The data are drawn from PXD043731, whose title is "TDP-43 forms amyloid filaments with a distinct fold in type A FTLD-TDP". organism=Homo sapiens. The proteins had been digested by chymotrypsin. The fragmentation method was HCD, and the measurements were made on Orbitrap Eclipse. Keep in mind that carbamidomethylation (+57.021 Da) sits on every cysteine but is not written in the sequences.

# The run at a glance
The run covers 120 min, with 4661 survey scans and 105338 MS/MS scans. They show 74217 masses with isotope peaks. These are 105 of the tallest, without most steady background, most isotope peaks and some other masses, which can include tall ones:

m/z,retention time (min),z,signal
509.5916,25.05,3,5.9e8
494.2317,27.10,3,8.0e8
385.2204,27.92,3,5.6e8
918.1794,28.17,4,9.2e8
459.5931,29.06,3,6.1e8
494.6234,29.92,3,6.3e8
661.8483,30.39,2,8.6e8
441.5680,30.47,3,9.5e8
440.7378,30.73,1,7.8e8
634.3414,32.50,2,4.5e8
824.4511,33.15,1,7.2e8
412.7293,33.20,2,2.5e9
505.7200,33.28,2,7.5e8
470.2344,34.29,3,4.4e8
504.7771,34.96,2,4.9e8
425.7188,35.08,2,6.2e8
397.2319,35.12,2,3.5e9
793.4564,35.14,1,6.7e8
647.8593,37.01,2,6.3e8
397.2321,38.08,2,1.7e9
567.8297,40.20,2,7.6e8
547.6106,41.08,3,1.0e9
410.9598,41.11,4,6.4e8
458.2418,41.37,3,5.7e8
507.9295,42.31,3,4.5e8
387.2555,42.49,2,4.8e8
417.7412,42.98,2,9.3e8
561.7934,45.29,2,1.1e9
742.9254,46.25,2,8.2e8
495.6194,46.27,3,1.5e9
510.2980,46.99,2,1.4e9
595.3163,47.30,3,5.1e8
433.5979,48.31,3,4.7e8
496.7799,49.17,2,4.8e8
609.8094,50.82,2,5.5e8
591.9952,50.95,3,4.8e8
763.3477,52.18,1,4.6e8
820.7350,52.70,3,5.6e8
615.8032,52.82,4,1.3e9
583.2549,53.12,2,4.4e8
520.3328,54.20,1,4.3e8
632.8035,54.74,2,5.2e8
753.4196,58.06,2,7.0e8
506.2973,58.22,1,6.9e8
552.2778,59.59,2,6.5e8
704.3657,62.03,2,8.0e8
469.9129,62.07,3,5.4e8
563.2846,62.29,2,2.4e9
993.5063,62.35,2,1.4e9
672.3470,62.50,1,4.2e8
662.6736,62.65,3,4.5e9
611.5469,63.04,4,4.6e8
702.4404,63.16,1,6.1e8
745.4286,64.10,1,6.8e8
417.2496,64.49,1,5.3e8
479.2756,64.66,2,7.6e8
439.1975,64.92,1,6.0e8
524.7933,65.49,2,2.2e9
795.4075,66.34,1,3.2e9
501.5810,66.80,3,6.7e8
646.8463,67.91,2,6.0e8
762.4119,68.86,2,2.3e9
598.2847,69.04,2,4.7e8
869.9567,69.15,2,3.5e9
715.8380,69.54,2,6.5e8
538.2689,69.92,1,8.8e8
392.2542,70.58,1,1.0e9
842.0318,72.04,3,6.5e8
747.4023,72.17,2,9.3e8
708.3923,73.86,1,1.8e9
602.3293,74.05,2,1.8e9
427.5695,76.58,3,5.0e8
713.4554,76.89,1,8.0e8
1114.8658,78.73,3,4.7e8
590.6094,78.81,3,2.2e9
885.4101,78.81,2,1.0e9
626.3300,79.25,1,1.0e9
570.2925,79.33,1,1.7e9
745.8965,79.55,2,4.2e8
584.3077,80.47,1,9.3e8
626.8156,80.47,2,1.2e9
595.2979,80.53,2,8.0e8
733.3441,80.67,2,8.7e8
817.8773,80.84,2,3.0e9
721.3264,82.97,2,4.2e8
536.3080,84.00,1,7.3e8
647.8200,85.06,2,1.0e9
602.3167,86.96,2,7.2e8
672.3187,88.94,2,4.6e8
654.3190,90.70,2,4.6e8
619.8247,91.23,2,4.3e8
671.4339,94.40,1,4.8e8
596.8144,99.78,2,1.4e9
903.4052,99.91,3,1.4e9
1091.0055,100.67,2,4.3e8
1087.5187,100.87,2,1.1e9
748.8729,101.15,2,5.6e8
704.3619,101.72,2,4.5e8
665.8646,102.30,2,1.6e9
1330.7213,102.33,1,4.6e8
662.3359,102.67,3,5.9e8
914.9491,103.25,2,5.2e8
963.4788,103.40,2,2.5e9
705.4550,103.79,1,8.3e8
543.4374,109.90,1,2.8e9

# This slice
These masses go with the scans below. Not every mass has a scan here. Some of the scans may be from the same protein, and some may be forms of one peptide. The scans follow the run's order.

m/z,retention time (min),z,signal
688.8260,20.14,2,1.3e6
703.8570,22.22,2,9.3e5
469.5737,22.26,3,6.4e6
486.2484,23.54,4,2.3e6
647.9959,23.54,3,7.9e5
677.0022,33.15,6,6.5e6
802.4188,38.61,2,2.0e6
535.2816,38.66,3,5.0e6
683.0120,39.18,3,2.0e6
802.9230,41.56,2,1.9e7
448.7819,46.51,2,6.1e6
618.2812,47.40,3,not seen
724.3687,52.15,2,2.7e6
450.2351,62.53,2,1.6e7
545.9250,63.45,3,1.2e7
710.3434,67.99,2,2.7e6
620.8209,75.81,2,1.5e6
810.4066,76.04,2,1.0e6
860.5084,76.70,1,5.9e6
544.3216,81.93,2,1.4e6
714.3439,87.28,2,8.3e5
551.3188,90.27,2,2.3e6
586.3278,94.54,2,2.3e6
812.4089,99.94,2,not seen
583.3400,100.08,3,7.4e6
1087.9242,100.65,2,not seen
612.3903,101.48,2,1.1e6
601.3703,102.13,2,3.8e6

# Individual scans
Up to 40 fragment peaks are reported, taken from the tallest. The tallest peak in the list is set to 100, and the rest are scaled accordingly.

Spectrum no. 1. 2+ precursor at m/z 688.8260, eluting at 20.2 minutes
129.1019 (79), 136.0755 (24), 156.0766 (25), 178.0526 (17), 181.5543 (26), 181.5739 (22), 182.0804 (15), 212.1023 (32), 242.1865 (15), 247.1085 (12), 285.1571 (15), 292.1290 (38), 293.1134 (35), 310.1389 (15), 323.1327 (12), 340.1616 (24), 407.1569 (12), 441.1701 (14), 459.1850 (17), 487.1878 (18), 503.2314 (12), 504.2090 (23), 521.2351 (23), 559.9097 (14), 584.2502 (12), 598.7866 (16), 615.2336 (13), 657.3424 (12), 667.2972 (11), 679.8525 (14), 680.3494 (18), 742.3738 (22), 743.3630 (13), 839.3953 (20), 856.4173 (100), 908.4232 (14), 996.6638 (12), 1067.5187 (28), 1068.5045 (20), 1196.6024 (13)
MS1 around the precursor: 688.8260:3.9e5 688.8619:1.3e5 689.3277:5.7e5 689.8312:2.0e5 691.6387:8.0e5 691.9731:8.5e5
Fragment ions: 856.4173: b_8; 292.1290: y_2-H2O; 293.1134: y_2-NH3; 1067.5187: b_10; 340.1616: int(PNQ); 136.0755: Y immonium; 504.2090: y_4-NH3; 521.2351: y_4; 742.3738: b_7; 839.3953: b_8-NH3; 310.1389: y_2; 182.0804: y_1; 242.1865: b_2; 441.1701: int(DNPN); 407.1569: y_3-NH3
Potential peptides: {"LKGAEQDNPNQY": 0.90}

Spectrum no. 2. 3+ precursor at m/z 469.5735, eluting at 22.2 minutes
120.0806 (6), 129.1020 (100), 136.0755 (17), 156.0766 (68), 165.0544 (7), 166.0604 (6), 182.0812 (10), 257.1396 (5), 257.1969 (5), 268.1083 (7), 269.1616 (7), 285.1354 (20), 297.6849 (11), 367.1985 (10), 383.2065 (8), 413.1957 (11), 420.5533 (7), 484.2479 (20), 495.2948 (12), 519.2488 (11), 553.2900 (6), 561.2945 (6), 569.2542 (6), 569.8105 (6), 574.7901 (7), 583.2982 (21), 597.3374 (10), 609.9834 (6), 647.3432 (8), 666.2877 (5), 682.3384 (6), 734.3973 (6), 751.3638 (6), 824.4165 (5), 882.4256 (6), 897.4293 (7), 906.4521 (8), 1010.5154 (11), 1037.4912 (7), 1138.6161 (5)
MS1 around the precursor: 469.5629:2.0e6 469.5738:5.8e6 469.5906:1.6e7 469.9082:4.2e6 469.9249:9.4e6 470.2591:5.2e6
Fragment ions: 583.2982: b_5; 285.1354: b_2; 136.0755: Y immonium; 495.2948: y_4; 297.6849: y_5 2+; 413.1957: b_3; 367.1985: y_3; 182.0812: y_1; 906.4521: y_8-NH3; 420.5533: y_11 3+; 120.0806: F immonium; 824.4165: y_7; 257.1396: a_2
Potential peptides: {"FHQAVDDVKKGY": 0.99}

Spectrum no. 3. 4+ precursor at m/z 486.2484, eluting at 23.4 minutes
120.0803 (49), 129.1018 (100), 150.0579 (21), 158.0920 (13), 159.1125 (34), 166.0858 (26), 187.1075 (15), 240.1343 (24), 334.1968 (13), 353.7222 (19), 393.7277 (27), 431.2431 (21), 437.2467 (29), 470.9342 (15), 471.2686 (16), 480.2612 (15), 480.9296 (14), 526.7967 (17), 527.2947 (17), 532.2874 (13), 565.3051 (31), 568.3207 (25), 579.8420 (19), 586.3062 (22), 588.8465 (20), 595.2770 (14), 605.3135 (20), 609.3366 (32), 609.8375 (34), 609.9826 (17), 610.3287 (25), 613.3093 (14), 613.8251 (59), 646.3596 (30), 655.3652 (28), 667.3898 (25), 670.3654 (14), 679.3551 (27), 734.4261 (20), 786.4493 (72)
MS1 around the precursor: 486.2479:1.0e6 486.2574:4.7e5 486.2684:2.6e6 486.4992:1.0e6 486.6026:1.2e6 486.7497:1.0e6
Fragment ions: 613.8251: y_10 2+; 565.3051: y_4; 679.3551: y_5; 586.3062: y_14 3+; 734.4261: y_12 2+; 605.3135: y_10-NH3 2+; 609.9826: y_15 3+; 670.3654: y_11 2+; 158.0920: a_2
Potential peptides: {"NACEKLPKANHNNIRY": 0.90}

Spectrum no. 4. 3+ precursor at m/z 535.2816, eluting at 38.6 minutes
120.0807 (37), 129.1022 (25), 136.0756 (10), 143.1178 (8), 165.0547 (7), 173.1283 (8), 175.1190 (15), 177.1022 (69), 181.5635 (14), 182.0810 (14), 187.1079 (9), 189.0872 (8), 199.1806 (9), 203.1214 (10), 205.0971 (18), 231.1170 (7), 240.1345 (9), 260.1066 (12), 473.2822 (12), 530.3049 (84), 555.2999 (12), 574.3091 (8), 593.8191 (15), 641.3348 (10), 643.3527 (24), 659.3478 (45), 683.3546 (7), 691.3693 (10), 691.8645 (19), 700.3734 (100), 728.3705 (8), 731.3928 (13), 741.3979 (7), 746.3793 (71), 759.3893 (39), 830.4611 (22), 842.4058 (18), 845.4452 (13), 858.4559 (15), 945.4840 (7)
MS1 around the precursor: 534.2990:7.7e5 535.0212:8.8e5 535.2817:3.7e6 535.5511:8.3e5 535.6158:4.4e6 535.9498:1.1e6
Fragment ions: 700.3734: y_13 2+; 530.3049: y_5; 746.3793: y_7; 177.1022: a_2; 659.3478: y_6; 759.3893: b_7; 120.0807: F immonium; 643.3527: y_12 2+; 830.4611: a_8; 691.8645: y_13-NH3 2+; 205.0971: b_2; 175.1190: y_1; 858.4559: b_8; 593.8191: y_11 2+; 731.3928: a_7; 845.4452: y_8; 473.2822: y_4; 691.3693: y_13-H2O 2+; 641.3348: y_6-H2O; 187.1079: int(VS); 728.3705: y_7-H2O; 574.3091: b_5; 945.4840: b_9
Potential peptides: {"GFNVRGQVSEGGQLR": 0.99}

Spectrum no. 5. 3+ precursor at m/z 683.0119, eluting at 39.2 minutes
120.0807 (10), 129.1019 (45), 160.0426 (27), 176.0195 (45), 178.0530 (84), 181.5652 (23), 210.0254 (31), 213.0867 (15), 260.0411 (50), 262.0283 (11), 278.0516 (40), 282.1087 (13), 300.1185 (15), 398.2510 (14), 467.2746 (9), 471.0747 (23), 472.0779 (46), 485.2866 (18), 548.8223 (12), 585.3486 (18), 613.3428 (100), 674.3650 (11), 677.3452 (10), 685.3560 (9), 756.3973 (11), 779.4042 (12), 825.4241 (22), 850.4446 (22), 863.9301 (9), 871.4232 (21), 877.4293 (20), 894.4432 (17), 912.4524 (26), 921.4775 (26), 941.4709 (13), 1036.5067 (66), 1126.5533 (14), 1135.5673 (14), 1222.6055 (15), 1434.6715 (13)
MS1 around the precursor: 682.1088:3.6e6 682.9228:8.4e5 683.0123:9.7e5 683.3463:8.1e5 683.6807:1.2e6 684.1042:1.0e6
Fragment ions: 613.3428: b_6; 1036.5067: y_9; 921.4775: y_8; 912.4524: b_9; 850.4446: y_7; 825.4241: b_8; 877.4293: b_17 2+; 585.3486: a_6; 485.2866: b_5; 894.4432: b_9-H2O; 300.1185: int(PDS); 213.0867: int(PD); 1222.6055: y_11; 1135.5673: y_10; 398.2510: b_4; 1126.5533: b_11; 1434.6715: y_13; 282.1087: int(PDS-H2O); 941.4709: b_18 2+; 779.4042: y_6; 677.3452: precursor-NH3 3+; 120.0807: F immonium; 467.2746: b_5-H2O
Potential peptides: {"RAVASQPDSVDAAERAEKF": 0.99}

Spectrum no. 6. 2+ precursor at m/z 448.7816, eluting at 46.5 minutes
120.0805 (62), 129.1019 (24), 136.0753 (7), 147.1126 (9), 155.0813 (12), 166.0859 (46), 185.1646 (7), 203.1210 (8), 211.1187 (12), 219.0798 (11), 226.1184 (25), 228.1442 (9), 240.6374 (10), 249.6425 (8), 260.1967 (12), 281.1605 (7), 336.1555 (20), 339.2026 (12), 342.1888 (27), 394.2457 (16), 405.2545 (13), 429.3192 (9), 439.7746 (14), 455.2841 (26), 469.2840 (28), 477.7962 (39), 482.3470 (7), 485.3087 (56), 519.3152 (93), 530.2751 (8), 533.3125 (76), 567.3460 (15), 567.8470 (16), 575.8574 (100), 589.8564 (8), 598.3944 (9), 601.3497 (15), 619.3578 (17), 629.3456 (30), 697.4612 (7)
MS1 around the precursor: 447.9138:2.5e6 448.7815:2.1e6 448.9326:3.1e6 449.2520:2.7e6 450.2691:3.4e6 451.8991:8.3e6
Fragment ions: 485.3087: y_4; 129.1019: y_1-H2O; 619.3578: b_6-H2O; 394.2457: b_4-H2O; 439.7746: precursor-H2O 2+; 260.1967: y_2; 598.3944: y_5; 147.1126: y_1; 281.1605: b_3-H2O; 697.4612: y_6
Potential peptides: {"QAVLPQIK": 0.90, "GIAGIPQKI": 0.05}
The evidence is split between these peptides.

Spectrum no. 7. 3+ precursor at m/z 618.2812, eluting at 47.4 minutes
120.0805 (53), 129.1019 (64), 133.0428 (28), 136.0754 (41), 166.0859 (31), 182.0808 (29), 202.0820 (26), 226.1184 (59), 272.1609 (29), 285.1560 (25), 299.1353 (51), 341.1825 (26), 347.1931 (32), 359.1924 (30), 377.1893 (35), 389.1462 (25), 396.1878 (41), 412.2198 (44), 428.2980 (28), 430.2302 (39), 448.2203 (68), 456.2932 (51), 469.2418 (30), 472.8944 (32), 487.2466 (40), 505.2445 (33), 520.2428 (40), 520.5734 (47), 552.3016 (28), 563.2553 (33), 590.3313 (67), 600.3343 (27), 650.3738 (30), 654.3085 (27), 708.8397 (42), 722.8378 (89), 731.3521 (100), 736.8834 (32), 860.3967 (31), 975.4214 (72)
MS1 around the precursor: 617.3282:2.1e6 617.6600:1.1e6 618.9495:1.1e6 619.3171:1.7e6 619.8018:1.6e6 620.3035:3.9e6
Fragment ions: 731.3521: b_6; 722.8378: b_12 2+; 975.4214: b_8; 448.2203: int(DKFG); 120.0805: F immonium; 456.2932: b_4; 520.2428: int(EDKF); 166.0859: y_1; 860.3967: b_7; 133.0428: C(cam) immonium; 428.2980: a_4; 654.3085: b_11 2+
Potential peptides: {"RISVCDEDKFGHNEF": 0.99}

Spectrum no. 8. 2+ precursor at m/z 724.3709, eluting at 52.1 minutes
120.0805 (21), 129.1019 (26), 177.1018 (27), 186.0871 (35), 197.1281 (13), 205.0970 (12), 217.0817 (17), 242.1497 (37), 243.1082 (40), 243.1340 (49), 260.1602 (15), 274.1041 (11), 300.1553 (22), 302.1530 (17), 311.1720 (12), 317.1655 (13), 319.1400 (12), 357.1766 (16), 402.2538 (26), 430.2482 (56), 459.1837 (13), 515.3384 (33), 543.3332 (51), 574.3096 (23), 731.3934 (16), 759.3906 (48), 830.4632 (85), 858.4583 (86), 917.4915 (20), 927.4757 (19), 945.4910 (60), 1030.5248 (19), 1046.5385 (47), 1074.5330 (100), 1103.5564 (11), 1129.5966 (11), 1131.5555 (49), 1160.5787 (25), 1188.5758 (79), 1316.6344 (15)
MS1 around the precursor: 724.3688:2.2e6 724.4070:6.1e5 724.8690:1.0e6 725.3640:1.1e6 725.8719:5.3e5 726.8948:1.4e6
Relative to scan 4, the neutral mass is about 156.10 Da lighter. The peaks in common include scan 4's b_2, b_5, b_7, b_8 and b_9.
Fragment ions: 1074.5330: b_10; 858.4583: b_8; 830.4632: a_8; 1188.5758: b_12; 945.4910: b_9; 243.1340: y_2-NH3; 1131.5555: b_11; 759.3906: b_7; 1046.5385: a_10; 243.1082: int(GGQ); 242.1497: y_2-H2O; 186.0871: int(GQ); 177.1018: a_2; 1160.5787: a_12; 574.3096: b_5; 300.1553: y_3-NH3; 120.0805: F immonium; 917.4915: a_9; 927.4757: b_9-H2O; 1030.5248: y_10; 217.0817: int(SE); 731.3934: a_7; 357.1766: y_4-NH3; 260.1602: y_2; 1316.6344: b_13; 319.1400: b_3; 205.0970: b_2; 1129.5966: y_11; 1103.5564: a_11; 274.1041: int(SEG)
Potential peptides: {"GFNVRGQVSEGGQL": 0.99}

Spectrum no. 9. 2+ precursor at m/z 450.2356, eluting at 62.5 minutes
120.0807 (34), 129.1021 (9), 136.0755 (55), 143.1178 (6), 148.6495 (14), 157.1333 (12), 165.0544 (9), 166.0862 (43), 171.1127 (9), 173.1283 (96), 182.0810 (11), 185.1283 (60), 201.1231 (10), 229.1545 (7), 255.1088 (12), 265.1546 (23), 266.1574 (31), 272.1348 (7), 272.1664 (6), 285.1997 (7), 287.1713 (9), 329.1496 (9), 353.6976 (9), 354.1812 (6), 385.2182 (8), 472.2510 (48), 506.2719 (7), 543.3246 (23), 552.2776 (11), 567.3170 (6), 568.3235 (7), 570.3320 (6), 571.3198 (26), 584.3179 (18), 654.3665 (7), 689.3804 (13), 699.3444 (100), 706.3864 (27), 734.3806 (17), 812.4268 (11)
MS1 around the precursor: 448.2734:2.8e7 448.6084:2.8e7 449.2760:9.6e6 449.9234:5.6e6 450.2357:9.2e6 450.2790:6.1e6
Fragment ions: 699.3444: y_5; 173.1283: a_2; 136.0755: Y immonium; 472.2510: b_4; 166.0862: y_1; 120.0807: F immonium; 706.3864: a_6; 571.3198: b_5; 543.3246: a_5; 584.3179: y_4; 734.3806: b_6; 812.4268: y_6; 201.1231: b_2; 329.1496: y_2; 385.2182: int(LDR); 272.1348: int(DR)
Potential peptides: {"SLDRVYF": 0.99}

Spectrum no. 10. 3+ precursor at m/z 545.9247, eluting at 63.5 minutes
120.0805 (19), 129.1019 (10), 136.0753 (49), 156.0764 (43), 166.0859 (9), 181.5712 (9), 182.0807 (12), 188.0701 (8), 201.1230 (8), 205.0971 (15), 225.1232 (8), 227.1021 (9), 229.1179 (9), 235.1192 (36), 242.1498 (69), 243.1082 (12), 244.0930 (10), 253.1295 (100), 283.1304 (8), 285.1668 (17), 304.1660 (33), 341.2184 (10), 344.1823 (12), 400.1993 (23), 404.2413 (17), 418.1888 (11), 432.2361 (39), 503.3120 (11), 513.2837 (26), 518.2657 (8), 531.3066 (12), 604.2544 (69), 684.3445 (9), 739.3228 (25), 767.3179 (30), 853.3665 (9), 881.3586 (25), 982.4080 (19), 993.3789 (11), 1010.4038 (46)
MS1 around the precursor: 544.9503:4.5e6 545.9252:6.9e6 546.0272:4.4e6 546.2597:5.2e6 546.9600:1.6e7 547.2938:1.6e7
Fragment ions: 253.1295: y_2; 604.2544: b_5; 136.0753: Y immonium; 1010.4038: b_8; 156.0764: y_1; 235.1192: y_2-H2O; 767.3179: b_6; 513.2837: y_4; 881.3586: b_7; 739.3228: a_6; 400.1993: y_3; 120.0805: F immonium; 982.4080: a_8; 993.3789: b_8-NH3; 418.1888: b_3; 244.0930: int(NE); 853.3665: a_7
Potential peptides: {"RTCEGYNEIIFPH": 0.99}

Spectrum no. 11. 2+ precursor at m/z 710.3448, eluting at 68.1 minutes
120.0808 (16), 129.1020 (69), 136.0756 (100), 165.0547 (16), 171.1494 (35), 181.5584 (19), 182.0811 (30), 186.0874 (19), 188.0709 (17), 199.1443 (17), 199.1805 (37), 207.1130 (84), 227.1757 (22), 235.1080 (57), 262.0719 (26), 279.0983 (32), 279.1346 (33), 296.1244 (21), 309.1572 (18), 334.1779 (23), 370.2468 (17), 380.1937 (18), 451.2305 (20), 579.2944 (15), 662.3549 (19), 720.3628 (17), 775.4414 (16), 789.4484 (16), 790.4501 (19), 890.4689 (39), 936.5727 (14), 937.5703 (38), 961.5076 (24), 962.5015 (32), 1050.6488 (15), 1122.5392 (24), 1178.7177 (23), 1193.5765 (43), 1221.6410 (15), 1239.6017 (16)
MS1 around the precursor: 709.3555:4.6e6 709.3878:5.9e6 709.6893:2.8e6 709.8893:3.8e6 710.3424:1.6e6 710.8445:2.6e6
Fragment ions: 136.0756: Y immonium; 207.1130: a_2; 235.1080: b_2; 890.4689: b_8; 279.0983: y_2-NH3; 182.0811: y_1; 334.1779: b_3; 296.1244: y_2; 662.3549: b_6; 120.0808: F immonium; 775.4414: b_7
Potential peptides: {"SFVAKEIDYANY": 0.99}

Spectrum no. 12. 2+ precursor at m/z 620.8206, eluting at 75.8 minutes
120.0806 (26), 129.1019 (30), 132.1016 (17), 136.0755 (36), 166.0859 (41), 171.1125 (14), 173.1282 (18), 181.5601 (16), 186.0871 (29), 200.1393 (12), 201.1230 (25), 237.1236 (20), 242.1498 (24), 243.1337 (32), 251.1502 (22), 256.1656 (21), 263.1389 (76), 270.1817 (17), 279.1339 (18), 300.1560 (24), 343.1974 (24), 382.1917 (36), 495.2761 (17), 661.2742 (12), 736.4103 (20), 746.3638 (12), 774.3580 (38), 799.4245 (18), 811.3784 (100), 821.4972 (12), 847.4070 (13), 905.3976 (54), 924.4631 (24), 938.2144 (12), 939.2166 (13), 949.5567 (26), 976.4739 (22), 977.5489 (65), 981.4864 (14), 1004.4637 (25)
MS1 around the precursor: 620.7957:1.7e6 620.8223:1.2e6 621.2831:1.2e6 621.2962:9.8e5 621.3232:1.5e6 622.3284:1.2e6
Fragment ions: 811.3784: b_7; 382.1917: b_3; 243.1337: y_2-NH3; 242.1498: y_2-H2O; 300.1560: y_3-NH3; 924.4631: b_8; 251.1502: b_2; 495.2761: b_4; 132.1016: y_1; 981.4864: b_9; 746.3638: y_7
Potential peptides: {"LHMISNDIGQL": 0.99}

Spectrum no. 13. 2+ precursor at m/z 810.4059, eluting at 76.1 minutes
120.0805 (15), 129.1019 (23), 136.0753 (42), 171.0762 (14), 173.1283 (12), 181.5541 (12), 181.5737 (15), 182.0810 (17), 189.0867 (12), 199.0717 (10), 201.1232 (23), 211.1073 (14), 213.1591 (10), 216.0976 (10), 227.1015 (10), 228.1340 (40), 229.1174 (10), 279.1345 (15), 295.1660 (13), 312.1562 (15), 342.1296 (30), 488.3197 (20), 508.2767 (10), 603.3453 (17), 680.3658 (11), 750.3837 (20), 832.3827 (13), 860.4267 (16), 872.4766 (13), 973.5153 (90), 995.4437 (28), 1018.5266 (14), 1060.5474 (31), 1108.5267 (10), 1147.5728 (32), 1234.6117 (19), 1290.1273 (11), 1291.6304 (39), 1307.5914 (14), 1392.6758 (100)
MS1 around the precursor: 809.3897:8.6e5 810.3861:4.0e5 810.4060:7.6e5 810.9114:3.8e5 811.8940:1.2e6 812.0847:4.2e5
Fragment ions: 1392.6758: y_13; 973.5153: y_8; 228.1340: b_2; 1291.6304: y_12; 1147.5728: y_10; 1060.5474: y_9; 201.1232: int(LS); 488.3197: y_4; 1234.6117: y_11; 603.3453: y_5; 312.1562: b_3-NH3; 211.1073: b_2-NH3; 173.1283: int(LS-CO); 229.1174: int(LD)
Potential peptides: {"VQTGSSSPCLDLSRL": 0.99}

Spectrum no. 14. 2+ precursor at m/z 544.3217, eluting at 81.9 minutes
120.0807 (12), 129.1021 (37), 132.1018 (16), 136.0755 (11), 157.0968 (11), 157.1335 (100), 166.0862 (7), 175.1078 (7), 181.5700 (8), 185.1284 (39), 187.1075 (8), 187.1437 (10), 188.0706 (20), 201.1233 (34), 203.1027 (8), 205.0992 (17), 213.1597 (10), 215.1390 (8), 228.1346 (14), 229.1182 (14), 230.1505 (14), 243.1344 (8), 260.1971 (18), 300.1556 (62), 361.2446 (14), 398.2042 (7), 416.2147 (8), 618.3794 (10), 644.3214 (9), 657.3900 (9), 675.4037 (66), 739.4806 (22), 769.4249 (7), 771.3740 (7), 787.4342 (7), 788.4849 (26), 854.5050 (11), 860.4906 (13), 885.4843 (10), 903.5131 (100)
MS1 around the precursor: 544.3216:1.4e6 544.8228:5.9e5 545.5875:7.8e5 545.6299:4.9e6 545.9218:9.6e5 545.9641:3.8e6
Fragment ions: 903.5131: y_9; 157.1335: a_2; 675.4037: y_7; 300.1556: b_3; 185.1284: b_2; 201.1233: int(SL); 788.4849: y_8; 260.1971: y_2; 132.1018: y_1; 361.2446: y_3; 228.1346: int(IGG); 229.1182: int(ID); 230.1505: int(TK); 618.3794: y_6; 187.1437: int(LT-CO); 657.3900: y_7-H2O; 215.1390: int(LT)
Potential peptides: {"AIDIGGSLTKL": 0.99}

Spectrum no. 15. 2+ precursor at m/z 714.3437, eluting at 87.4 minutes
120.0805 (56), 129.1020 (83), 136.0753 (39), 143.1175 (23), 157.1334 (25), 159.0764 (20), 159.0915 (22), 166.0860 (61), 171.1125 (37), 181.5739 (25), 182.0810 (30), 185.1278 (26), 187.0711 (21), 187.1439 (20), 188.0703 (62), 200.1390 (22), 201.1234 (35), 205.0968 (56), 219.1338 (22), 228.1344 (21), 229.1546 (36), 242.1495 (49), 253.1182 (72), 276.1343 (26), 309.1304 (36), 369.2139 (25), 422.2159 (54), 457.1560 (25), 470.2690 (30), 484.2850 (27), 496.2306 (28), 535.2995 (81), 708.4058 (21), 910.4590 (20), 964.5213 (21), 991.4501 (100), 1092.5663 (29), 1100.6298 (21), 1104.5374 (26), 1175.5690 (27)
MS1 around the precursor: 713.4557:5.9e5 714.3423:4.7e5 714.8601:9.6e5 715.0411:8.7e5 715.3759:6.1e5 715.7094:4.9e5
Fragment ions: 991.4501: b_9; 535.2995: b_5; 253.1182: y_2; 166.0860: y_1; 120.0805: F immonium; 422.2159: b_4; 309.1304: b_3; 496.2306: b_9 2+; 1175.5690: b_11; 1104.5374: b_10; 457.1560: int(PDED)
Potential peptides: {"GNHILPDEDLASF": 0.99}

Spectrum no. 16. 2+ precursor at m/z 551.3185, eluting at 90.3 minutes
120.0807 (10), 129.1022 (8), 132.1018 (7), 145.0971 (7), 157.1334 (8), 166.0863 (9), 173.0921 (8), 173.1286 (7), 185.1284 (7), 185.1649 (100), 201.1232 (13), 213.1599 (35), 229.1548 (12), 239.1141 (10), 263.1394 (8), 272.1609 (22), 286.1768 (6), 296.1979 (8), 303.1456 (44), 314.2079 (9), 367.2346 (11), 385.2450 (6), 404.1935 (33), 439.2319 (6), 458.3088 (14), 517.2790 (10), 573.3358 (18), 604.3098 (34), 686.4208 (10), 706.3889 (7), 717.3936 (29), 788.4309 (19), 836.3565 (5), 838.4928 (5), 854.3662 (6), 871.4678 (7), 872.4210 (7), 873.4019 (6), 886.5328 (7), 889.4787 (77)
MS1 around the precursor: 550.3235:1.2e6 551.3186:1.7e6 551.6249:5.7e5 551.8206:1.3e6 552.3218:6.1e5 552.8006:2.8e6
Fragment ions: 185.1649: a_2; 889.4787: y_8; 303.1456: y_2; 213.1599: b_2; 604.3098: y_5; 404.1935: y_3; 717.3936: y_6; 272.1609: int(AIS); 788.4309: y_7; 201.1232: int(IS); 367.2346: b_4-H2O; 517.2790: y_4; 239.1141: int(TH); 120.0807: F immonium; 314.2079: b_3; 166.0863: y_1; 296.1979: b_3-H2O; 173.0921: int(TA); 157.1334: int(AI-CO); 185.1284: int(AI); 871.4678: y_8-H2O; 173.1286: int(IS-CO); 145.0971: int(TA-CO); 385.2450: b_4; 439.2319: int(SITH); 286.1768: int(ITA)
Potential peptides: {"VITAISITHF": 0.99}

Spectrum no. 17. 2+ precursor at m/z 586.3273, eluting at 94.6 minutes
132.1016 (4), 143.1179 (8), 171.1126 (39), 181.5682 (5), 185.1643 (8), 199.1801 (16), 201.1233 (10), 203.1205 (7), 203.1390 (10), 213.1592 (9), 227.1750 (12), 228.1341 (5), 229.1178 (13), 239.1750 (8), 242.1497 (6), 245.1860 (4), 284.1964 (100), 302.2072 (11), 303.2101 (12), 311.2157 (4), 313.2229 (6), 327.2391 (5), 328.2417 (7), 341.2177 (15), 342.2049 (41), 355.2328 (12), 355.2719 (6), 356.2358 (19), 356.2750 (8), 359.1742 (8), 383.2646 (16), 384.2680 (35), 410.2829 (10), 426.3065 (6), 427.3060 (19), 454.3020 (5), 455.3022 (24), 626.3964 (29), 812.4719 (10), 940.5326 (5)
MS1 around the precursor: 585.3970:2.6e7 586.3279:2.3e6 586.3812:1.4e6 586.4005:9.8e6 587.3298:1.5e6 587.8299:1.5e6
Fragment ions: 626.3964: y_6; 227.1750: y_2-H2O; 812.4719: y_7; 359.1742: b_3; 203.1205: a_2; 940.5326: y_8; 132.1016: y_1; 245.1860: y_2
Potential peptides: {"MVQWPGARIL selected as M+1": 0.90}

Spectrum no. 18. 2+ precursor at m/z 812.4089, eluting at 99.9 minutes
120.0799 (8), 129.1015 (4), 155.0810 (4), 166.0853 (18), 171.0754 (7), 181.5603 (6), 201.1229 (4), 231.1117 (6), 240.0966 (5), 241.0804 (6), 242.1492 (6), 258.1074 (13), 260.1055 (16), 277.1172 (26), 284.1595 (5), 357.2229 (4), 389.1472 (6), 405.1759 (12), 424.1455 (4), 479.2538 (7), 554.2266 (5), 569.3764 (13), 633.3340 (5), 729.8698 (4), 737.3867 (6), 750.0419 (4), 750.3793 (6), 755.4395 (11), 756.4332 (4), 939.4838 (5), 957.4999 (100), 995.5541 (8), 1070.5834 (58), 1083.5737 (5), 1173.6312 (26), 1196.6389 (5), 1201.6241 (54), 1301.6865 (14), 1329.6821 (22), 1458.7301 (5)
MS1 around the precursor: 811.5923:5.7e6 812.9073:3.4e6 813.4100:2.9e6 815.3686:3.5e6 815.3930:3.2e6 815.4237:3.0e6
Fragment ions: 957.4999: b_9; 1070.5834: b_10; 1201.6241: b_11; 277.1172: y_2-H2O; 1173.6312: a_11; 1329.6821: b_12; 166.0853: y_1; 260.1055: int(MQ); 1301.6865: a_12; 569.3764: b_5; 258.1074: int(QE); 405.1759: y_3-H2O; 755.4395: b_7; 120.0799: F immonium; 479.2538: b_9 2+; 389.1472: int(MQE); 939.4838: b_9-H2O; 240.0966: int(QE-H2O); 554.2266: y_4; 1458.7301: b_13; 729.8698: b_13 2+; 201.1229: b_2; 357.2229: b_3
Potential peptides: {"SIRVIGESDIMQEF": 0.99}

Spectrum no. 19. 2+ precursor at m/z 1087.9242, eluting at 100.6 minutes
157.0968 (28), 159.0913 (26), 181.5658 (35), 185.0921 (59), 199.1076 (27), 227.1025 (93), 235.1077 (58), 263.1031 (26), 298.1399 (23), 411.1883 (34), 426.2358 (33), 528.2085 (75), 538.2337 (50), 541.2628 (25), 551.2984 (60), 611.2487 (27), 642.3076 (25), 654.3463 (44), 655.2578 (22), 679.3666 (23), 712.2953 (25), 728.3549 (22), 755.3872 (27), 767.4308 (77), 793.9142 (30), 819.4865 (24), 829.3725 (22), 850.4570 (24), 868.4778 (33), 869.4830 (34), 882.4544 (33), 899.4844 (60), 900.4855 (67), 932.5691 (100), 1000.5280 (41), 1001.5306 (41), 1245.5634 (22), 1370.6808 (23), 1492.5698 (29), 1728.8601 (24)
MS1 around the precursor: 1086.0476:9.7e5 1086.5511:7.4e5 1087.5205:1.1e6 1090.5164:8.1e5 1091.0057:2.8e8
Fragment ions: no assignments
Potential peptides: none found

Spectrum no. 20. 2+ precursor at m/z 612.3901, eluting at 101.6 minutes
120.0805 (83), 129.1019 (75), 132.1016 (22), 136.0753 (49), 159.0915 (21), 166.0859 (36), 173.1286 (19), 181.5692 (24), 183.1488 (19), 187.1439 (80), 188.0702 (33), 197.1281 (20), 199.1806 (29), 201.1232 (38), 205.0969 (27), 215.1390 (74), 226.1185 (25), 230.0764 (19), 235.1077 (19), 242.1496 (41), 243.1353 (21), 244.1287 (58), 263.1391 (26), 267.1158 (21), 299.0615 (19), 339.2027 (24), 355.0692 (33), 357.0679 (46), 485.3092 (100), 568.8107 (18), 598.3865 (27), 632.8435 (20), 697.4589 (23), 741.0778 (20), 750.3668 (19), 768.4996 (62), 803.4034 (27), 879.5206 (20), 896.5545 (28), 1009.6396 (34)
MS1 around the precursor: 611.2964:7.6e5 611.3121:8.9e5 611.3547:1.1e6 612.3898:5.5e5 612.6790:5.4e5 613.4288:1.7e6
Relative to scan 6, the neutral mass is about 327.22 Da heavier. The peaks in common include scan 6's y_4, y_5 and y_6.
Fragment ions: 485.3092: y_4; 187.1439: a_2; 129.1019: y_1-H2O; 215.1390: b_2; 768.4996: y_7; 1009.6396: y_9; 896.5545: y_8; 598.3865: y_5; 339.2027: int(LPQ); 697.4589: y_6; 879.5206: y_8-NH3; 197.1281: b_2-H2O
Potential peptides: {"TLLQAVLPQIK": 0.99}

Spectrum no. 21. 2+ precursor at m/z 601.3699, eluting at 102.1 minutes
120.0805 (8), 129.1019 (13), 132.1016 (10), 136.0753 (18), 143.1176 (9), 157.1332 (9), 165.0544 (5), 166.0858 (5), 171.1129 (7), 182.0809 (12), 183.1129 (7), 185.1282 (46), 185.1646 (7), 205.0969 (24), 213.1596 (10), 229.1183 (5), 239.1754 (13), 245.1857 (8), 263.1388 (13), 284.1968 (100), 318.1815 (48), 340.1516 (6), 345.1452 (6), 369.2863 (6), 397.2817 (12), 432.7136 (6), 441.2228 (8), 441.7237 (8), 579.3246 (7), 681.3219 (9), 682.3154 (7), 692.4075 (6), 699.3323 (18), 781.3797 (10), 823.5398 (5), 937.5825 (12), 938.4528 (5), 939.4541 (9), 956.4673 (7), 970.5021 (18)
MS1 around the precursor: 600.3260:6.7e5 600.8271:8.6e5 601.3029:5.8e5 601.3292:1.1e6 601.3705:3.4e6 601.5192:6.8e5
Fragment ions: 284.1968: b_3; 185.1282: b_2; 937.5825: b_10; 157.1332: a_2; 120.0805: F immonium; 823.5398: b_9; 166.0858: y_1
Potential peptides: {"ALVKGLLAGNVF": 0.70}

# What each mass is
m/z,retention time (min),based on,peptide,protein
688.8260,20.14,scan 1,LKGAEQDNPNQY,PANK4
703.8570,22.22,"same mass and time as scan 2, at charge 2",FHQAVDDVKKGY,SNX27
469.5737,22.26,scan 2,FHQAVDDVKKGY,SNX27
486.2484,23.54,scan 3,NACEKLPKANHNNIRY,ARHGAP44
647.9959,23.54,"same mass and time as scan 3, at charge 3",NACEKLPKANHNNIRY,ARHGAP44
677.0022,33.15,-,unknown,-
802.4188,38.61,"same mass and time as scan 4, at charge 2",GFNVRGQVSEGGQLR,SNX27
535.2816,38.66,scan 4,GFNVRGQVSEGGQLR,SNX27
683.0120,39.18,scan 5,RAVASQPDSVDAAERAEKF,PANK4
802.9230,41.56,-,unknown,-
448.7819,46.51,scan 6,QAVLPQIK,ARHGAP44
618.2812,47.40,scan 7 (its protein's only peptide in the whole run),RISVCDEDKFGHNEF,RPH3A (rests on one peptide)
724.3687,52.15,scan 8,GFNVRGQVSEGGQL,SNX27
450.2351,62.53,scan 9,SLDRVYF,PANK4
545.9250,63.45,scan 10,RTCEGYNEIIFPH,SNX27
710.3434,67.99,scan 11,SFVAKEIDYANY,ARHGAP44
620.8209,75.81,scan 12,LHMISNDIGQL,PANK4
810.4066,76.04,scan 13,VQTGSSSPCLDLSRL,PANK4
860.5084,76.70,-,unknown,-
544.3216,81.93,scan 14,AIDIGGSLTKL,PANK4
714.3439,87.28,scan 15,GNHILPDEDLASF,FAM120A
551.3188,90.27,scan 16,VITAISITHF,SNX27
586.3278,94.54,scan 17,MVQWPGARIL selected as M+1,FAM120A
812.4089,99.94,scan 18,SIRVIGESDIMQEF,SNX27
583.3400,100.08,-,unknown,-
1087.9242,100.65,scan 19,unknown,-
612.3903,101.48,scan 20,TLLQAVLPQIK,ARHGAP44
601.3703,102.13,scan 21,ALVKGLLAGNVF (uncertain),"PANK4, if the peptide is right"

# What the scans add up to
- Scans 1, 5, 9, 12, 13 and 14: 6 peptides of 4'-phosphopantetheine phosphatase (PANK4, Q9NVE7). These scans cover residues 38-48, 296-306, 315-321, 366-377, 462-480 and 691-705 of its 773 residues. Scan 21 may belong here too.
- Scans 2, 4, 8, 10, 16 and 18: 6 peptides of Sorting nexin-27 (SNX27, Q96L92). These scans cover residues 54-68, 248-261, 381-392, 419-431 and 442-451 of its 541 residues.
- Scans 3, 6, 11 and 20: 4 peptides of Rho GTPase-activating protein 44 (ARHGAP44, Q17R89). These scans cover residues 203-214, 231-241 and 365-380 of its 818 residues.
- Scans 15 and 17: 2 peptides of Constitutive coactivator of PPAR-gamma-like protein 1 (FAM120A, Q9NZB2). These scans cover residues 241-253 and 722-731 of its 1118 residues.